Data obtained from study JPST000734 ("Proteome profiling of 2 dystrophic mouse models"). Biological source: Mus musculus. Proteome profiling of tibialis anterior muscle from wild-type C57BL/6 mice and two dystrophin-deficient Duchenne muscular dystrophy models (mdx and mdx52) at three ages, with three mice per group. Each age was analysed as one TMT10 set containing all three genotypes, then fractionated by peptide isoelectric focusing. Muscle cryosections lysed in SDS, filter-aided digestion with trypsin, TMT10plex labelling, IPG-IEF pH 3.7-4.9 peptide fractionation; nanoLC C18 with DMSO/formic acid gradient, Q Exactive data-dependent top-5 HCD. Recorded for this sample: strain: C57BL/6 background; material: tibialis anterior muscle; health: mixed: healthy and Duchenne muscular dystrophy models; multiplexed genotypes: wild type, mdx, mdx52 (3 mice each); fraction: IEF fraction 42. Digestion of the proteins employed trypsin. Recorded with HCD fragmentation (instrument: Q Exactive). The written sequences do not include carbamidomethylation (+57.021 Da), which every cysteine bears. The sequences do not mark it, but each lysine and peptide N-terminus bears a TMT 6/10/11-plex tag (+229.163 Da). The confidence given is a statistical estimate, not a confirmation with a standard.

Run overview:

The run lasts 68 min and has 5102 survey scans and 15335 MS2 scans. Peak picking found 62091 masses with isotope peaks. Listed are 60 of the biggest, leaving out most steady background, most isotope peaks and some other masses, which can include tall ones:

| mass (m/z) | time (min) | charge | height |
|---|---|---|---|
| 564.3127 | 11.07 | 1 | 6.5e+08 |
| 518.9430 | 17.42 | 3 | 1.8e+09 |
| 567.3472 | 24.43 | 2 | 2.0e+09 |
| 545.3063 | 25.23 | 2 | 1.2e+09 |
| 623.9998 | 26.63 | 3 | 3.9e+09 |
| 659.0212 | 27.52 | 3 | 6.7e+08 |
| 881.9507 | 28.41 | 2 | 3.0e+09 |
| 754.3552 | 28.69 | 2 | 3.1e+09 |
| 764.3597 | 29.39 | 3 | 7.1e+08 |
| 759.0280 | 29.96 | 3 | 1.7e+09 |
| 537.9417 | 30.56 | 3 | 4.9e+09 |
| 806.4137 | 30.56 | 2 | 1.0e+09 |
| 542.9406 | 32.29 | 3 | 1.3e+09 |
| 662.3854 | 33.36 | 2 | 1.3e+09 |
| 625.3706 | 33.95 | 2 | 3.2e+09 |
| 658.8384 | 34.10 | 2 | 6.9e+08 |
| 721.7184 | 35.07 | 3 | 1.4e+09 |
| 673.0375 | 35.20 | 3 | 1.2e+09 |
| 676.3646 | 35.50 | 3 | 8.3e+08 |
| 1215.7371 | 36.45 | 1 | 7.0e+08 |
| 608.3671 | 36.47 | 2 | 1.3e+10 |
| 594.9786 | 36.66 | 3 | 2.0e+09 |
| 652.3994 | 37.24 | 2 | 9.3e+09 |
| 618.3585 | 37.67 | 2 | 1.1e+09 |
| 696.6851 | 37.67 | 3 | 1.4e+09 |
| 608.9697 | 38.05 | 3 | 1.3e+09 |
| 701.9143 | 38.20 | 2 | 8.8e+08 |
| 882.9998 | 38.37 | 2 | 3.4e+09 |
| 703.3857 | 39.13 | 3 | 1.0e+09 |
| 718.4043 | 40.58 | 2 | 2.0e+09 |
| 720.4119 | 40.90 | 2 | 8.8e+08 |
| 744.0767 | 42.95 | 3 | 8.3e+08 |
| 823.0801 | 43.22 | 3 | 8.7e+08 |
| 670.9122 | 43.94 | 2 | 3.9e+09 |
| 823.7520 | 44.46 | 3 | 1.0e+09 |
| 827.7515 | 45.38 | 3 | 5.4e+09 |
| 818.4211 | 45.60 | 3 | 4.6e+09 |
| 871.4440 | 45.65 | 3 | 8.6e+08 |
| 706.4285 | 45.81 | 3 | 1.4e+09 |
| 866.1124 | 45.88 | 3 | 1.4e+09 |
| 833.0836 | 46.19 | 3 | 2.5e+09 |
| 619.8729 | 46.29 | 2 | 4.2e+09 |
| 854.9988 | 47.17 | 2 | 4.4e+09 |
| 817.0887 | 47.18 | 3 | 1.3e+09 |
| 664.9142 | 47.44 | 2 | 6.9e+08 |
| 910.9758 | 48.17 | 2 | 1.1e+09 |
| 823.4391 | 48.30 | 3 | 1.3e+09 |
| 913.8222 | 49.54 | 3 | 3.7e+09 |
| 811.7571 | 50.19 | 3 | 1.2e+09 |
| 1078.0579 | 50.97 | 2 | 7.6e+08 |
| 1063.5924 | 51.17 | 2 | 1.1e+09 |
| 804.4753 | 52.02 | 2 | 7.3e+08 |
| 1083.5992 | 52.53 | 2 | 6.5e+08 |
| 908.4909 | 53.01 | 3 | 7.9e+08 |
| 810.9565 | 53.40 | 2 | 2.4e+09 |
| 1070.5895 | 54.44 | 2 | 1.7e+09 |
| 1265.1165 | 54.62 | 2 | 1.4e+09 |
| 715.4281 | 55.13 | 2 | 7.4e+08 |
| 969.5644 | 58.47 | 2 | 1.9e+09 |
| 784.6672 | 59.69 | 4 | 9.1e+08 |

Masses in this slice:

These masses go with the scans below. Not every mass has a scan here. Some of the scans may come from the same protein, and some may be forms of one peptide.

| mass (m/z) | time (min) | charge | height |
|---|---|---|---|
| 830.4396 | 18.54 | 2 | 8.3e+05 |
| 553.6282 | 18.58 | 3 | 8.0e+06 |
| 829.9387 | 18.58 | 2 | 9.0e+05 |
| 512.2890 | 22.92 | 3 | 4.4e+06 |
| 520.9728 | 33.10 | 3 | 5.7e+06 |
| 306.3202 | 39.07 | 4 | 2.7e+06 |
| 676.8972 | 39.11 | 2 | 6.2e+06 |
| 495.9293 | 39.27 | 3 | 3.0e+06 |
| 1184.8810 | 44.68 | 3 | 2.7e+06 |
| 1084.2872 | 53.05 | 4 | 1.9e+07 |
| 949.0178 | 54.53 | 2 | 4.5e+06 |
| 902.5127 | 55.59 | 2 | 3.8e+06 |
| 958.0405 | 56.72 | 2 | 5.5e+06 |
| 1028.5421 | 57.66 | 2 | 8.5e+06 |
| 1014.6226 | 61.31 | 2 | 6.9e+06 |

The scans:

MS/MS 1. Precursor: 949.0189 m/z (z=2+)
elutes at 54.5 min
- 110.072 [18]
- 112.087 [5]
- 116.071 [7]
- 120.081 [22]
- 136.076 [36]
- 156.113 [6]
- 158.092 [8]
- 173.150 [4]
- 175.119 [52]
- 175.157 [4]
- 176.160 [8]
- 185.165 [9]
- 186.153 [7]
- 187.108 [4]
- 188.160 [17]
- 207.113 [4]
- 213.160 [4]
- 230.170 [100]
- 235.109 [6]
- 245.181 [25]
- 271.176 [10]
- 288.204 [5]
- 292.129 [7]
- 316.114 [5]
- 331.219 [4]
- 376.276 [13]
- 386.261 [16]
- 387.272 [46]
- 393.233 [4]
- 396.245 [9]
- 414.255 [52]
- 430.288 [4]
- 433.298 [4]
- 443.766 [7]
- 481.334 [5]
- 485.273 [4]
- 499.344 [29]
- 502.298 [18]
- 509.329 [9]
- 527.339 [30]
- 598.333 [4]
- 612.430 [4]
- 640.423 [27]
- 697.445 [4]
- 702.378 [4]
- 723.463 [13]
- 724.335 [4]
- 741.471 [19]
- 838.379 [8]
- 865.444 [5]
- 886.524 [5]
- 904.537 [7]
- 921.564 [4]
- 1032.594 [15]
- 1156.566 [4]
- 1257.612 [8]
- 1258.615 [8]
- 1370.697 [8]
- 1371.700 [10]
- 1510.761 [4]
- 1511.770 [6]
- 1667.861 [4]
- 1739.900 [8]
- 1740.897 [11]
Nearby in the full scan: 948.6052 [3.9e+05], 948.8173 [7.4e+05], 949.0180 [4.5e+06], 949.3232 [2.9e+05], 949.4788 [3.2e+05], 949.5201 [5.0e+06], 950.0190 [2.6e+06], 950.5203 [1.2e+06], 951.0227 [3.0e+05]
Assignments: 230.17 [cleaved tag], 175.12 [y1], 414.26 [b2], 387.27 [y3], 136.08 [Y immonium], 527.34 [b3], 499.34 [a3], 640.42 [b4], 741.47 [b5], 502.30 [y4], 386.26 [a2], 1032.59 [b7], 723.46 [b5-H2O], 1371.70 [y11 13C], 271.18 [y2-NH3], 509.33 [b3-H2O], 396.25 [b2-H2O], 185.17 [VI-CO internal], 158.09 [y1-NH3], 1370.70 [y11], 1258.62 [y10 13C], 1257.61 [y10], 904.54 [b6], 292.13 [YQ internal], 235.11 [YA internal], 1511.77 [b11 13C], 112.09 [R-NH3 immonium], 865.44 [y7], 288.20 [y2], 316.11 [AED internal], 886.52 [b6-H2O], 207.11 [YA-CO internal], 1156.57 [y9], 485.27 [y4-NH3], 702.38 [y6], 612.43 [a4], 1510.76 [b11], 213.16 [VI internal]
Interpretation: PSILTYQYAEDVIR (very high)

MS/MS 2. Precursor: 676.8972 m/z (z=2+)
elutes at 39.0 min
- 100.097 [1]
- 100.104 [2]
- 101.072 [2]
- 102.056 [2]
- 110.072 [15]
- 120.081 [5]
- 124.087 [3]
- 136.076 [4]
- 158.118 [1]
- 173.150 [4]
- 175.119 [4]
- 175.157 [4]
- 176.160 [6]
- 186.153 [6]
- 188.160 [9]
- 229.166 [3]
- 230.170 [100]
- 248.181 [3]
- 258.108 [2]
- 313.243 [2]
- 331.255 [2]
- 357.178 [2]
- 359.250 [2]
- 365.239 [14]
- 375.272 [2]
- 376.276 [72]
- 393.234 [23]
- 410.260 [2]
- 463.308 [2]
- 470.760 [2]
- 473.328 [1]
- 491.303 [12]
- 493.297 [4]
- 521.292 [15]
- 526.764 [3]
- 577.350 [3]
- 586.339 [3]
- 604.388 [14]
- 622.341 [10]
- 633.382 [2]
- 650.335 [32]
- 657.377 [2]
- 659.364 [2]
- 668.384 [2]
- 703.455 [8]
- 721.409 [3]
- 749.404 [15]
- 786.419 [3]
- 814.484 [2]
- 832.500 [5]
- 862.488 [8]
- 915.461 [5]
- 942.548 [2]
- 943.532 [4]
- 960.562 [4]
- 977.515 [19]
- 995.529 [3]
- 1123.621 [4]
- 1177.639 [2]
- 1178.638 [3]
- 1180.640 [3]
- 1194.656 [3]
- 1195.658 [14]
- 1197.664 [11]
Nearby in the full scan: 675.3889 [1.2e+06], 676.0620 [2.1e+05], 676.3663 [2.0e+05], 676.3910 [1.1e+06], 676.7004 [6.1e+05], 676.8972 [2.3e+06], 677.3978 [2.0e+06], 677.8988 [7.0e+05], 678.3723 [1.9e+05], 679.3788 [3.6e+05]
Assignments: 230.17 [cleaved tag], 376.28 [y1], 650.34 [b3], 393.23 [b1], 977.52 [b6], 749.40 [b4], 521.29 [b2], 604.39 [y3], 365.24 [a1], 491.30 [y2], 622.34 [a3], 862.49 [b5], 703.46 [y4], 832.50 [y5], 136.08 [Y immonium], 943.53 [y6-NH3], 960.56 [y6], 493.30 [a2], 721.41 [a4], 359.25 [y1-NH3], 942.55 [y6-H2O], 814.48 [y5-H2O], 102.06 [E immonium], 258.11 [QE internal], 357.18 [QEV internal], 668.38 [parent-NH3^2+], 101.07 [Q immonium]
Interpretation: YQEVLDK (very high)

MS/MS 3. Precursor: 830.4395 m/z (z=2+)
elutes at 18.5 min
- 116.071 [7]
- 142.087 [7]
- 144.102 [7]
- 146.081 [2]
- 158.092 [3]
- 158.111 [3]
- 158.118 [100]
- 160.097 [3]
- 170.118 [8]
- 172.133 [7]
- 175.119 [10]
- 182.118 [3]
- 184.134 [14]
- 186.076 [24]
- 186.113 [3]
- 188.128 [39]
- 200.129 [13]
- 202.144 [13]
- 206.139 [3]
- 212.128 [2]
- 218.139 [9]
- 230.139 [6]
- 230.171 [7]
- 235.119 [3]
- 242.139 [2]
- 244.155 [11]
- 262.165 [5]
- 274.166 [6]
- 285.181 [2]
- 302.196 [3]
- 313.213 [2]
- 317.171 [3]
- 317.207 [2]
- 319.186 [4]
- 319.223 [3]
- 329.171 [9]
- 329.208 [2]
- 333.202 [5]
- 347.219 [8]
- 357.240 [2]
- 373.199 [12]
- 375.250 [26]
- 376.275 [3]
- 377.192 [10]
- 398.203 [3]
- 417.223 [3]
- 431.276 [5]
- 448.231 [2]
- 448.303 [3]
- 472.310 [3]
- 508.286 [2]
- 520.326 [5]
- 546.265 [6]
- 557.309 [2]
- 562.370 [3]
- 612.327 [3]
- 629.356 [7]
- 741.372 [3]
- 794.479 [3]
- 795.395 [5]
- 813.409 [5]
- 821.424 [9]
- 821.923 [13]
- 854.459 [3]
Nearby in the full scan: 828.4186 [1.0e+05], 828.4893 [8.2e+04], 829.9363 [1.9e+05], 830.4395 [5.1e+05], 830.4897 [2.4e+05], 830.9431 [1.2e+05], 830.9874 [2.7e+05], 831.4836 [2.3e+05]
Assignments: 821.92 [parent-NH3^2+ 13C], 175.12 [y1], 821.42 [parent-NH3^2+], 230.17 [cleaved tag], 629.36 [b3], 546.27 [y4], 854.46 [b5-NH3], 417.22 [y3], 612.33 [b3-NH3], 741.37 [b4-NH3], 158.09 [y1-NH3], 557.31 [b7^2+]
Interpretation: QRDELIEENQR with an M+1 precursor (moderate)

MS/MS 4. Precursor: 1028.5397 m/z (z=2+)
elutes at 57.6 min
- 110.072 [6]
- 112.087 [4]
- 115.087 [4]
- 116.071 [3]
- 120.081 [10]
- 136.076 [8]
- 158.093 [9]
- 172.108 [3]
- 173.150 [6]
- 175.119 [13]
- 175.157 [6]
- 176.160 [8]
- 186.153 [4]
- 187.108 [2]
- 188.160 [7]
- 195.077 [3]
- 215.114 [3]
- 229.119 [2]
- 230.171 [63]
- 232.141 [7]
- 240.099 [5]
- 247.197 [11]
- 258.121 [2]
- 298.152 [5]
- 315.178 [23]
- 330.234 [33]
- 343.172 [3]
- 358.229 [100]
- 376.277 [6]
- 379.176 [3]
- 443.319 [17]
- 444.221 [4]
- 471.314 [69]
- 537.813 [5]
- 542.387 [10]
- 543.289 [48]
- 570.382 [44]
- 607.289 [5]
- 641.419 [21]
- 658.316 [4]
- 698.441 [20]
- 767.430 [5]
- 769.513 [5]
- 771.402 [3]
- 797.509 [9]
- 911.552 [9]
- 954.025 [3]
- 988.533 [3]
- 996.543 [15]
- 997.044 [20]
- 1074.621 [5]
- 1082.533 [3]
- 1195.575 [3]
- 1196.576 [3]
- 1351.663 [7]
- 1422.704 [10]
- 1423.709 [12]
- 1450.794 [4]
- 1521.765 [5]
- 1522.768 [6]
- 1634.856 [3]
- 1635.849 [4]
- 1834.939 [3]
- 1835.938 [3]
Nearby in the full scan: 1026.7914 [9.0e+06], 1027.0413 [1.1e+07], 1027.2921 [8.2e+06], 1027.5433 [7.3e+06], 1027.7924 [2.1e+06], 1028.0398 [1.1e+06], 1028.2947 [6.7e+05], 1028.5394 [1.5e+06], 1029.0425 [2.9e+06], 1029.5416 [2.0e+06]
Assignments: 358.23 [b1], 471.31 [b2], 230.17 [cleaved tag], 543.29 [y5-CH4SO], 570.38 [b3], 330.23 [a1], 315.18 [y3-CH4SO], 641.42 [b4], 997.04 [parent-CH4SO^2+ 13C], 698.44 [b5], 443.32 [a2], 996.54 [parent-CH4SO^2+], 175.12 [y1], 1423.71 [y13-CH4SO 13C], 120.08 [F immonium], 1422.70 [y13-CH4SO], 542.39 [a3], 911.55 [b7], 797.51 [b6], 158.09 [y1-NH3], 136.08 [Y immonium], 232.14 [y2], 1351.66 [y12-CH4SO], 1522.77 [y14-CH4SO 13C], 1521.77 [y14-CH4SO], 607.29 [y5], 1074.62 [b8], 769.51 [a6], 444.22 [y4-CH4SO], 112.09 [R-NH3 immonium], 1635.85 [y15-CH4SO 13C], 658.32 [y6-CH4SO], 1196.58 [y10-CH4SO 13C], 379.18 [y3], 1634.86 [y15-CH4SO], 215.11 [y2-NH3], 1195.58 [y10-CH4SO], 771.40 [y7-CH4SO], 229.12 [LD internal]
Interpretation: QLVAGVNYFLDVEM(ox)GR (very high)

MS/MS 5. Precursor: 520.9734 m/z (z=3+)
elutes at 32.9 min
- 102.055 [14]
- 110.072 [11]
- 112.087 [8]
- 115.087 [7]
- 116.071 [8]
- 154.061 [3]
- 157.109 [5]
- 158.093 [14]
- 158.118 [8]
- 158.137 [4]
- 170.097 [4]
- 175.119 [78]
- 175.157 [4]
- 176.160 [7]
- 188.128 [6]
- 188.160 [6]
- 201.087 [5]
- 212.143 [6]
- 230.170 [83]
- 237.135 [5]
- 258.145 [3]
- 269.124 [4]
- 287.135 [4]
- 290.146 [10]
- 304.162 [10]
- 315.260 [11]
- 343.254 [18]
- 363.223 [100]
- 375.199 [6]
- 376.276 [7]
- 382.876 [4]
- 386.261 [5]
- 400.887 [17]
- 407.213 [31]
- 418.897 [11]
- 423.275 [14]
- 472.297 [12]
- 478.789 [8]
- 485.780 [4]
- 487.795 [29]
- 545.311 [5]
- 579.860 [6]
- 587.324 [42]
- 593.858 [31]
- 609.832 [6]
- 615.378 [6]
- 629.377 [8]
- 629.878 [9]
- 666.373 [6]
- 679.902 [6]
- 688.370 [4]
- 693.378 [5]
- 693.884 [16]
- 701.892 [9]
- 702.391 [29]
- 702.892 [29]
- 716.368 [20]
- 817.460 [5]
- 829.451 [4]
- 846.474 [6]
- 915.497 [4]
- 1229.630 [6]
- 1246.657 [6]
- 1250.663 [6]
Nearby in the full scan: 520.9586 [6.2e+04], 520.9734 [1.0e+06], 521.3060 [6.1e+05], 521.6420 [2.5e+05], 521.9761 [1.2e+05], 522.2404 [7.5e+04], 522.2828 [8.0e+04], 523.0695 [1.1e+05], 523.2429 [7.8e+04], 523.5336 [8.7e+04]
Assignments: 230.17 [cleaved tag], 175.12 [y1], 587.32 [b3], 593.86 [b6^2+], 487.80 [y6^2+], 716.37 [b4], 343.25 [b1], 423.28 [y5^2+], 158.09 [y1-NH3], 102.06 [E immonium], 472.30 [b2], 315.26 [a1], 304.16 [y2], 629.88 [b7^2+ 13C], 112.09 [R-NH3 immonium], 629.38 [b7^2+], 478.79 [y6-H2O^2+], 609.83 [y8^2+], 375.20 [y3], 545.31 [y7^2+], 157.11 [y1-H2O], 829.45 [b5], 688.37 [a4], 287.14 [y2-NH3]
Interpretation: IEDELKAER (very high)

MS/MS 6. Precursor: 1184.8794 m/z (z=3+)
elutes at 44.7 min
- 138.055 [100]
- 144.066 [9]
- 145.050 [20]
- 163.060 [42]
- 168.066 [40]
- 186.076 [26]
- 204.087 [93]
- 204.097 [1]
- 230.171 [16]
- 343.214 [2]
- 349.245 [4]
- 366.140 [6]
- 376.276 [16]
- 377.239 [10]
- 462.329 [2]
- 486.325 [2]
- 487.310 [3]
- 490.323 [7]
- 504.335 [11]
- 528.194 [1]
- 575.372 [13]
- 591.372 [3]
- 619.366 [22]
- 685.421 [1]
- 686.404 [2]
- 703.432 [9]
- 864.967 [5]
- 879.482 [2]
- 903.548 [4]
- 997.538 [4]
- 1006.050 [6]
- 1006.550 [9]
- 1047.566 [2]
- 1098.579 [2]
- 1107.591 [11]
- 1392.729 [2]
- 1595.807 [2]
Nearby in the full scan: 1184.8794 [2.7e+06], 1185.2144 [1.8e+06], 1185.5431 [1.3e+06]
Assignments: 138.06 [HexNAc fragment], 204.09 [HexNAc], 168.07 [HexNAc-2H2O], 186.08 [HexNAc-H2O], 619.37 [b3], 230.17 [cleaved tag], 376.28 [y1], 575.37 [y3], 504.34 [y2], 1107.59 [Y1^2+], 377.24 [b1], 703.43 [y4], 1006.55 [Y0^2+ 13C], 144.07 [HexNAc fragment], 490.32 [b2], 366.14 [HexHexNAc], 1006.05 [Y0^2+], 903.55 [y6], 349.25 [a1], 591.37 [a3], 487.31 [y2-NH3], 462.33 [a2], 686.40 [y4-NH3], 879.48 [b5], 1392.73 [y10], 486.33 [y2-H2O], 528.19 [Hex2HexNAc], 685.42 [y4-H2O]
Interpretation: FLEPYN(HexNAc2Hex7)DSIQAQK with an M+1 precursor (high)

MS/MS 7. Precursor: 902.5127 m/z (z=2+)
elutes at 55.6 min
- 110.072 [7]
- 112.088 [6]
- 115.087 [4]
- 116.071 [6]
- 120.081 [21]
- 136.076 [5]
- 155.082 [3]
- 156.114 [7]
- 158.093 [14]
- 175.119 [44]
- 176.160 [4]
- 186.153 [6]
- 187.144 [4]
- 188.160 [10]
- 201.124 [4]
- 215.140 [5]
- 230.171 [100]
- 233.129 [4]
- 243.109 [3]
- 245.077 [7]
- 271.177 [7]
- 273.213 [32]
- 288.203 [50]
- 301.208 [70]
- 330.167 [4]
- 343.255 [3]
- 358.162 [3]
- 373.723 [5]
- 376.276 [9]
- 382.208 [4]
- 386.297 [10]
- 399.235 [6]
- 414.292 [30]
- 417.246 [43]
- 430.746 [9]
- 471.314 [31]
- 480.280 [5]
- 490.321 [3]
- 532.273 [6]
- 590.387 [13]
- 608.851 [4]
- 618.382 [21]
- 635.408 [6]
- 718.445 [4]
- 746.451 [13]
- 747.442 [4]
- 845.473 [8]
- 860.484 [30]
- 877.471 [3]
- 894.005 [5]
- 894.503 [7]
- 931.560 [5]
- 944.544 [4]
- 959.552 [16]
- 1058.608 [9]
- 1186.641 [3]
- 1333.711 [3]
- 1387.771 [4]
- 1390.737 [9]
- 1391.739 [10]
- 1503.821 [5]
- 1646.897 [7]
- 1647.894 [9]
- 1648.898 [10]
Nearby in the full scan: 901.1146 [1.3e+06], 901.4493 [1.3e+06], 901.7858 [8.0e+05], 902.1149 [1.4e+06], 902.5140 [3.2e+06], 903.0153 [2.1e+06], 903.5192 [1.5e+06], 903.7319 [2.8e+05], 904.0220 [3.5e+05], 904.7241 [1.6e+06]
Assignments: 230.17 [cleaved tag], 301.21 [b1], 288.20 [y2], 175.12 [y1], 417.25 [y3], 273.21 [a1], 471.31 [b3], 860.48 [b6], 414.29 [b2], 120.08 [F immonium], 618.38 [b4], 959.55 [b7], 158.09 [y1-NH3], 590.39 [a4], 1391.74 [y12 13C], 386.30 [a2], 1390.74 [y12], 845.47 [y7], 245.08 [DE internal], 894.50 [parent-NH3^2+ 13C], 271.18 [y2-NH3], 399.24 [y3-H2O], 532.27 [y4], 112.09 [R-NH3 immonium], 215.14 [TI internal], 1503.82 [y13], 894.01 [parent-NH3^2+], 931.56 [a7], 201.12 [VT internal], 944.54 [y8], 187.14 [TI-CO internal], 1387.77 [b11], 330.17 [TID internal], 243.11 [QN internal], 1333.71 [y11], 358.16 [IDE internal], 1186.64 [y10]
Interpretation: ALGFQNVVTIDELR (very high)

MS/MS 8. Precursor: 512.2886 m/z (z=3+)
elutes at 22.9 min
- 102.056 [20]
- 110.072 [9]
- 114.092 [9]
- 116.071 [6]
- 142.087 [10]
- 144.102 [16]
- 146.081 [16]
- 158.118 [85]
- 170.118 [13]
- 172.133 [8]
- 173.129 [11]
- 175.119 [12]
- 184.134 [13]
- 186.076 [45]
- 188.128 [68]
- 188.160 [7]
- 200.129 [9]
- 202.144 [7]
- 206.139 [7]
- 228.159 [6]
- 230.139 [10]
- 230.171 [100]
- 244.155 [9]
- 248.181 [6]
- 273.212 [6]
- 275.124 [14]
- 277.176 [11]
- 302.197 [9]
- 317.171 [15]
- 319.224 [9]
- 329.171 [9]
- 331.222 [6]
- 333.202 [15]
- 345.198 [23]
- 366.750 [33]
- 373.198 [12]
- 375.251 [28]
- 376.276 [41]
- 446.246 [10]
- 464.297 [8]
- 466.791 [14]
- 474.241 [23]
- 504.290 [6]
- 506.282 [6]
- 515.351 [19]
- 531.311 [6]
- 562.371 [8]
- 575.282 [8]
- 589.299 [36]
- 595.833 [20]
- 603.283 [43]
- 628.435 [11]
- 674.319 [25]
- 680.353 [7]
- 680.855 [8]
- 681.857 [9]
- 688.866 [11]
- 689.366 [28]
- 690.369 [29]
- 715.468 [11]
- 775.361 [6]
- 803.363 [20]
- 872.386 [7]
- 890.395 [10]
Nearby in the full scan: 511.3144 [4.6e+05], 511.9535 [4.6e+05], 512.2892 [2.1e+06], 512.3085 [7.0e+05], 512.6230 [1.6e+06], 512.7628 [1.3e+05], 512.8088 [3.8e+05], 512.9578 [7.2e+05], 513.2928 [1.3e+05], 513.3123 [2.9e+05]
Assignments: 230.17 [cleaved tag], 603.28 [b3], 376.28 [y1], 366.75 [y4^2+], 674.32 [b4], 345.20 [b1], 474.24 [b2], 595.83 [y8^2+], 102.06 [E immonium], 803.36 [b5], 515.35 [y2-NH3], 466.79 [y6^2+], 715.47 [y4-NH3], 628.44 [y3-NH3], 890.40 [b6], 446.25 [a2], 872.39 [b6-H2O], 531.31 [y7^2+], 506.28 [parent-H2O^3+]
Interpretation: DEEAESLRK (very high)

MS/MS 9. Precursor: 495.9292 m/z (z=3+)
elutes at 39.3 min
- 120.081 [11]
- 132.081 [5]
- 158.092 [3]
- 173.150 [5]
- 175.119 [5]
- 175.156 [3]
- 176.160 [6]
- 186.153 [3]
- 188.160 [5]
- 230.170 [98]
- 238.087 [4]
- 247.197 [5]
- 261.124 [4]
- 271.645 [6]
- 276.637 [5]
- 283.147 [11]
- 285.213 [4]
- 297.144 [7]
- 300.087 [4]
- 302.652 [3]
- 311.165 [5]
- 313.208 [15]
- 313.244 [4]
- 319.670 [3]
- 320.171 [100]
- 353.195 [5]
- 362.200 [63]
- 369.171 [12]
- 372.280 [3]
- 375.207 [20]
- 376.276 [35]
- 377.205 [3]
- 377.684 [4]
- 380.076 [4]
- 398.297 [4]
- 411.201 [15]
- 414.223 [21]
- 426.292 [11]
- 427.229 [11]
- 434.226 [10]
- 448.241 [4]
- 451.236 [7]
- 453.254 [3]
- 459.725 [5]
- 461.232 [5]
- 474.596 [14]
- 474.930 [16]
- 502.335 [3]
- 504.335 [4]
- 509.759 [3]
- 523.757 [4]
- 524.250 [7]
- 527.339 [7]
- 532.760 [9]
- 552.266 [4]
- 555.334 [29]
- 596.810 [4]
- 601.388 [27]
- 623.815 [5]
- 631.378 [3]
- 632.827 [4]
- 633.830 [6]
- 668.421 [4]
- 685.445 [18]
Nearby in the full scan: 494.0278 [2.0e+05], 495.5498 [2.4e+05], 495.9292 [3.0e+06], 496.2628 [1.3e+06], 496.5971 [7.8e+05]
Assignments: 230.17 [cleaved tag], 376.28 [y1], 555.33 [b3-CH4SO], 601.39 [y3], 474.93 [parent-CH4SO^3+ 13C], 474.60 [parent-CH4SO^3+], 369.17 [y4-NH3^2+], 426.29 [b2-CH4SO], 434.23 [y5^2+], 668.42 [b4-CH4SO], 377.68 [y4^2+], 504.34 [y2], 377.21 [b1]
Interpretation: M(ox)LEIDPQK with a calcium ion in place of two protons (+37.947 Da) (unlocalised) (low)

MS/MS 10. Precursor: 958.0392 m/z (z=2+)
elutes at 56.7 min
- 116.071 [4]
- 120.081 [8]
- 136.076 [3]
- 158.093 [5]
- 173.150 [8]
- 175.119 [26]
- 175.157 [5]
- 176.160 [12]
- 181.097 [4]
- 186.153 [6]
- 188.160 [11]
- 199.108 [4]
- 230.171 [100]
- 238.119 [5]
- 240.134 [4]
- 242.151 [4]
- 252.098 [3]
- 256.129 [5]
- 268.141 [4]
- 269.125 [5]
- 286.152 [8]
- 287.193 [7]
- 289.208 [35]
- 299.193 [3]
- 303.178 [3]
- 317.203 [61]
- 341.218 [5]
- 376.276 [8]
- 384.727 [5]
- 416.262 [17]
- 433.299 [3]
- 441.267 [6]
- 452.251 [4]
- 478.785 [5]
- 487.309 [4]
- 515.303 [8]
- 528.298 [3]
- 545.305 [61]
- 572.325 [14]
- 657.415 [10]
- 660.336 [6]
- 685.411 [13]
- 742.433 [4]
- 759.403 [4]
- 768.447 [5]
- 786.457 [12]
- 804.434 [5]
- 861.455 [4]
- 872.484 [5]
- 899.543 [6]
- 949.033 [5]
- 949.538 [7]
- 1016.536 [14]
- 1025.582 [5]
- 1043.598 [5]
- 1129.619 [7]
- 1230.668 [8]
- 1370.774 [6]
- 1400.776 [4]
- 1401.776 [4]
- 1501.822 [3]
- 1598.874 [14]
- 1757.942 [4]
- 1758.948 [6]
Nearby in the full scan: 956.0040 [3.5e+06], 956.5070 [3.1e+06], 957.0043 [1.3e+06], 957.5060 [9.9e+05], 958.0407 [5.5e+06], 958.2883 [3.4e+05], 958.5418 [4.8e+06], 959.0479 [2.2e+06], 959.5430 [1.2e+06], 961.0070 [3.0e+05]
Assignments: 230.17 [cleaved tag], 545.31 [y4], 317.20 [b1], 289.21 [a1], 175.12 [y1], 416.26 [y3], 1598.87 [y15], 1016.54 [y9], 572.33 [b4], 685.41 [b5], 786.46 [b6], 657.42 [a5], 515.30 [b3], 286.15 [y2-NH3], 1230.67 [y11], 949.54 [parent-H2O^2+ 13C], 1129.62 [y10], 660.34 [y5], 1370.77 [b12], 899.54 [b7], 1043.60 [b9], 238.12 [PTG-H2O internal], 768.45 [b6-H2O], 1025.58 [b9-H2O], 256.13 [PTG internal], 949.03 [parent-H2O^2+], 158.09 [y1-NH3], 872.48 [y7], 181.10 [PT-H2O internal], 487.31 [a3], 1401.78 [y13 13C], 242.15 [IQ internal], 1400.78 [y13], 199.11 [PT internal], 759.40 [y6], 1501.82 [y14], 303.18 [y2]
Interpretation: SPTGLTLGSLVDEIQR (very high)

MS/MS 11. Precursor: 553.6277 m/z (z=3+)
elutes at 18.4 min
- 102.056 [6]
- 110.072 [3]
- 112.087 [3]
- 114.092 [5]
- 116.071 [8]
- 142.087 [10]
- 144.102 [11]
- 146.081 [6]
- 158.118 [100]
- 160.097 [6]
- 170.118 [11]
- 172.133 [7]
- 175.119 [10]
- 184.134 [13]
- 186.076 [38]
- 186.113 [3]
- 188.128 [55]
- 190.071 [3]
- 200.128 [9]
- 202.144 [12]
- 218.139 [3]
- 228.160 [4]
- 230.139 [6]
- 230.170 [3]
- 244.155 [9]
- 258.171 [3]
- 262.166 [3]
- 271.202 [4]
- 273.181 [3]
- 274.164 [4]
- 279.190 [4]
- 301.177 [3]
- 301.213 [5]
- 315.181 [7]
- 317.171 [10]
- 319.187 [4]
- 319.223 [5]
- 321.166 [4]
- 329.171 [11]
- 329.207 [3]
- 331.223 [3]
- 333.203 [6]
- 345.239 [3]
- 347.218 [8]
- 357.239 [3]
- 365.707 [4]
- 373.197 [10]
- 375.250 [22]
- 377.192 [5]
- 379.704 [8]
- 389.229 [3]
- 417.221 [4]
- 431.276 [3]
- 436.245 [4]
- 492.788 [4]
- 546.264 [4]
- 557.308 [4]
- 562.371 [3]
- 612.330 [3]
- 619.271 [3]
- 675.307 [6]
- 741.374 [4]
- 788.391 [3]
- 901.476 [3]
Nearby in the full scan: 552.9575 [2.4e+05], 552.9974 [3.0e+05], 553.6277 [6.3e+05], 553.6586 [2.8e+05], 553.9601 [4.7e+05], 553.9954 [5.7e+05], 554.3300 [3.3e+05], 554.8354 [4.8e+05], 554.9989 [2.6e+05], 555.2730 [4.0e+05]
Assignments: 175.12 [y1], 379.70 [b4^2+], 315.18 [b3^2+], 102.06 [E immonium], 675.31 [y5], 557.31 [b7^2+], 741.37 [b4-NH3], 546.26 [y4], 436.25 [b5^2+], 417.22 [y3], 492.79 [b6^2+], 788.39 [y6], 612.33 [b3-NH3], 230.17 [cleaved tag], 112.09 [R-NH3 immonium], 901.48 [y7]
Interpretation: QRDELIEENQR (high)

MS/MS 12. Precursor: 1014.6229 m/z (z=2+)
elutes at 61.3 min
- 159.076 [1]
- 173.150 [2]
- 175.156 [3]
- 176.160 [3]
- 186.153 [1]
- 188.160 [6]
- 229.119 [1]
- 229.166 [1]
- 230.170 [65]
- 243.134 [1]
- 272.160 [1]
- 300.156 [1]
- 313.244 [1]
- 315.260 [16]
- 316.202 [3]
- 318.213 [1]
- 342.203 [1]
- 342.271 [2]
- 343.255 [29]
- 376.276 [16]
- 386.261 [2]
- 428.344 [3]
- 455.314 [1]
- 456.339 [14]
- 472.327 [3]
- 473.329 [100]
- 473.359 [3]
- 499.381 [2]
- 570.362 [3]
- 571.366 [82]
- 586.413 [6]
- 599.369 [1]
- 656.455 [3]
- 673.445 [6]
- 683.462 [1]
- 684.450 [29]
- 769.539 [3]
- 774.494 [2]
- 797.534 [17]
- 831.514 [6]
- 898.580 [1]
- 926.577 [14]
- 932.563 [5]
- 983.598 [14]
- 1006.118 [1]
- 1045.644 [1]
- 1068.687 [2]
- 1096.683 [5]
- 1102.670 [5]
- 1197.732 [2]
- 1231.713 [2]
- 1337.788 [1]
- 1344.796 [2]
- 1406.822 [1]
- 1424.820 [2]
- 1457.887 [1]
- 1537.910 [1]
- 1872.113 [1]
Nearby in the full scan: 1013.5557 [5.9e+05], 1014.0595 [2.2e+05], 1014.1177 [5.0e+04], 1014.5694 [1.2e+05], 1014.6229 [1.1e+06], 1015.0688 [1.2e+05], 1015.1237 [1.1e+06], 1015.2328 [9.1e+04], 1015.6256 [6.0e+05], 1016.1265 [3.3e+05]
Assignments: 473.33 [y2], 571.37 [b3], 230.17 [cleaved tag], 343.26 [b1], 684.45 [b4], 797.53 [b5], 376.28 [y1], 315.26 [a1], 926.58 [b6], 456.34 [b2], 983.60 [b7], 831.51 [y6], 586.41 [y3], 673.45 [y4], 932.56 [y7], 1096.68 [b8], 1102.67 [y9], 428.34 [a2], 769.54 [a5], 656.46 [a4], 774.49 [y5], 1231.71 [y10], 1068.69 [a8], 1197.73 [b9], 1424.82 [b12-H2O], 1344.80 [y11], 342.20 [LDL internal], 1006.12 [parent-NH3^2+], 898.58 [a6], 1337.79 [b11-H2O], 1537.91 [b13-H2O], 229.12 [LD internal], 1457.89 [y12], 1045.64 [y8], 159.08 [TG internal], 300.16 [LEG internal], 272.16 [GLT internal], 243.13 [LE internal]
Interpretation: LLDLLEGLTGTSLPK (very high)

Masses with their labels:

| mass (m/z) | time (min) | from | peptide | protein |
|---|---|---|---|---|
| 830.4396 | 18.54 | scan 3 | QRDELIEENQR with an M+1 precursor (uncertain) | Lrrfip2, if the peptide is right |
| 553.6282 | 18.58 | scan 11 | QRDELIEENQR | Lrrfip2 |
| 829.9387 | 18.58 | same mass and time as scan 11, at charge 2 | QRDELIEENQR | Lrrfip2 |
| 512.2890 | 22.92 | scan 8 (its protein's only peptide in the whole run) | DEEAESLRK | Ppp1r12b (rests on one peptide) |
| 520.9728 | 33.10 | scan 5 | IEDELKAER | Lrrfip2 |
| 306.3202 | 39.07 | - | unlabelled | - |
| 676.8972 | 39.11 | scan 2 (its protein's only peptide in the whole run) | YQEVLDK | Rnf214 (rests on one peptide) |
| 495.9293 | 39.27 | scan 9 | M(ox)LEIDPQK, carrying a calcium ion in place of two protons (+37.947 Da) at an undetermined site (only a guess) | Acat1, if the peptide is right |
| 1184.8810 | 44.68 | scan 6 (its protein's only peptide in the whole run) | FLEPYN(HexNAc2Hex7)DSIQAQK with an M+1 precursor | Atp1b2 (rests on one peptide) |
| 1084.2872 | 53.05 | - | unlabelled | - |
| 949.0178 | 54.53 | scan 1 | PSILTYQYAEDVIR | Hdhd5 |
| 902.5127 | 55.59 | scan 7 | ALGFQNVVTIDELR | Hdhd5 |
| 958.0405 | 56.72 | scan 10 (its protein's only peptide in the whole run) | SPTGLTLGSLVDEIQR | Ehhadh (rests on one peptide) |
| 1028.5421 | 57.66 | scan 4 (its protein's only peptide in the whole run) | QLVAGVNYFLDVEM(ox)GR | Cst3 (rests on one peptide) |
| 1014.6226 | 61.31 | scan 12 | LLDLLEGLTGTSLPK | Utrn |

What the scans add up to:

- Scans 1 and 7: 2 peptides of Haloacid dehalogenase-like hydrolase domain-containing 5 (Hdhd5, Q91WM2). These scans cover residues 148-161 and 279-292 of its 419 residues.
- Scans 5 and 11: 2 peptides of Leucine-rich repeat flightless-interacting protein 2 (Lrrfip2, A0A668KLE1). These scans cover residues 452-462 and 672-680 of its 722 residues. Scan 3 may belong here too.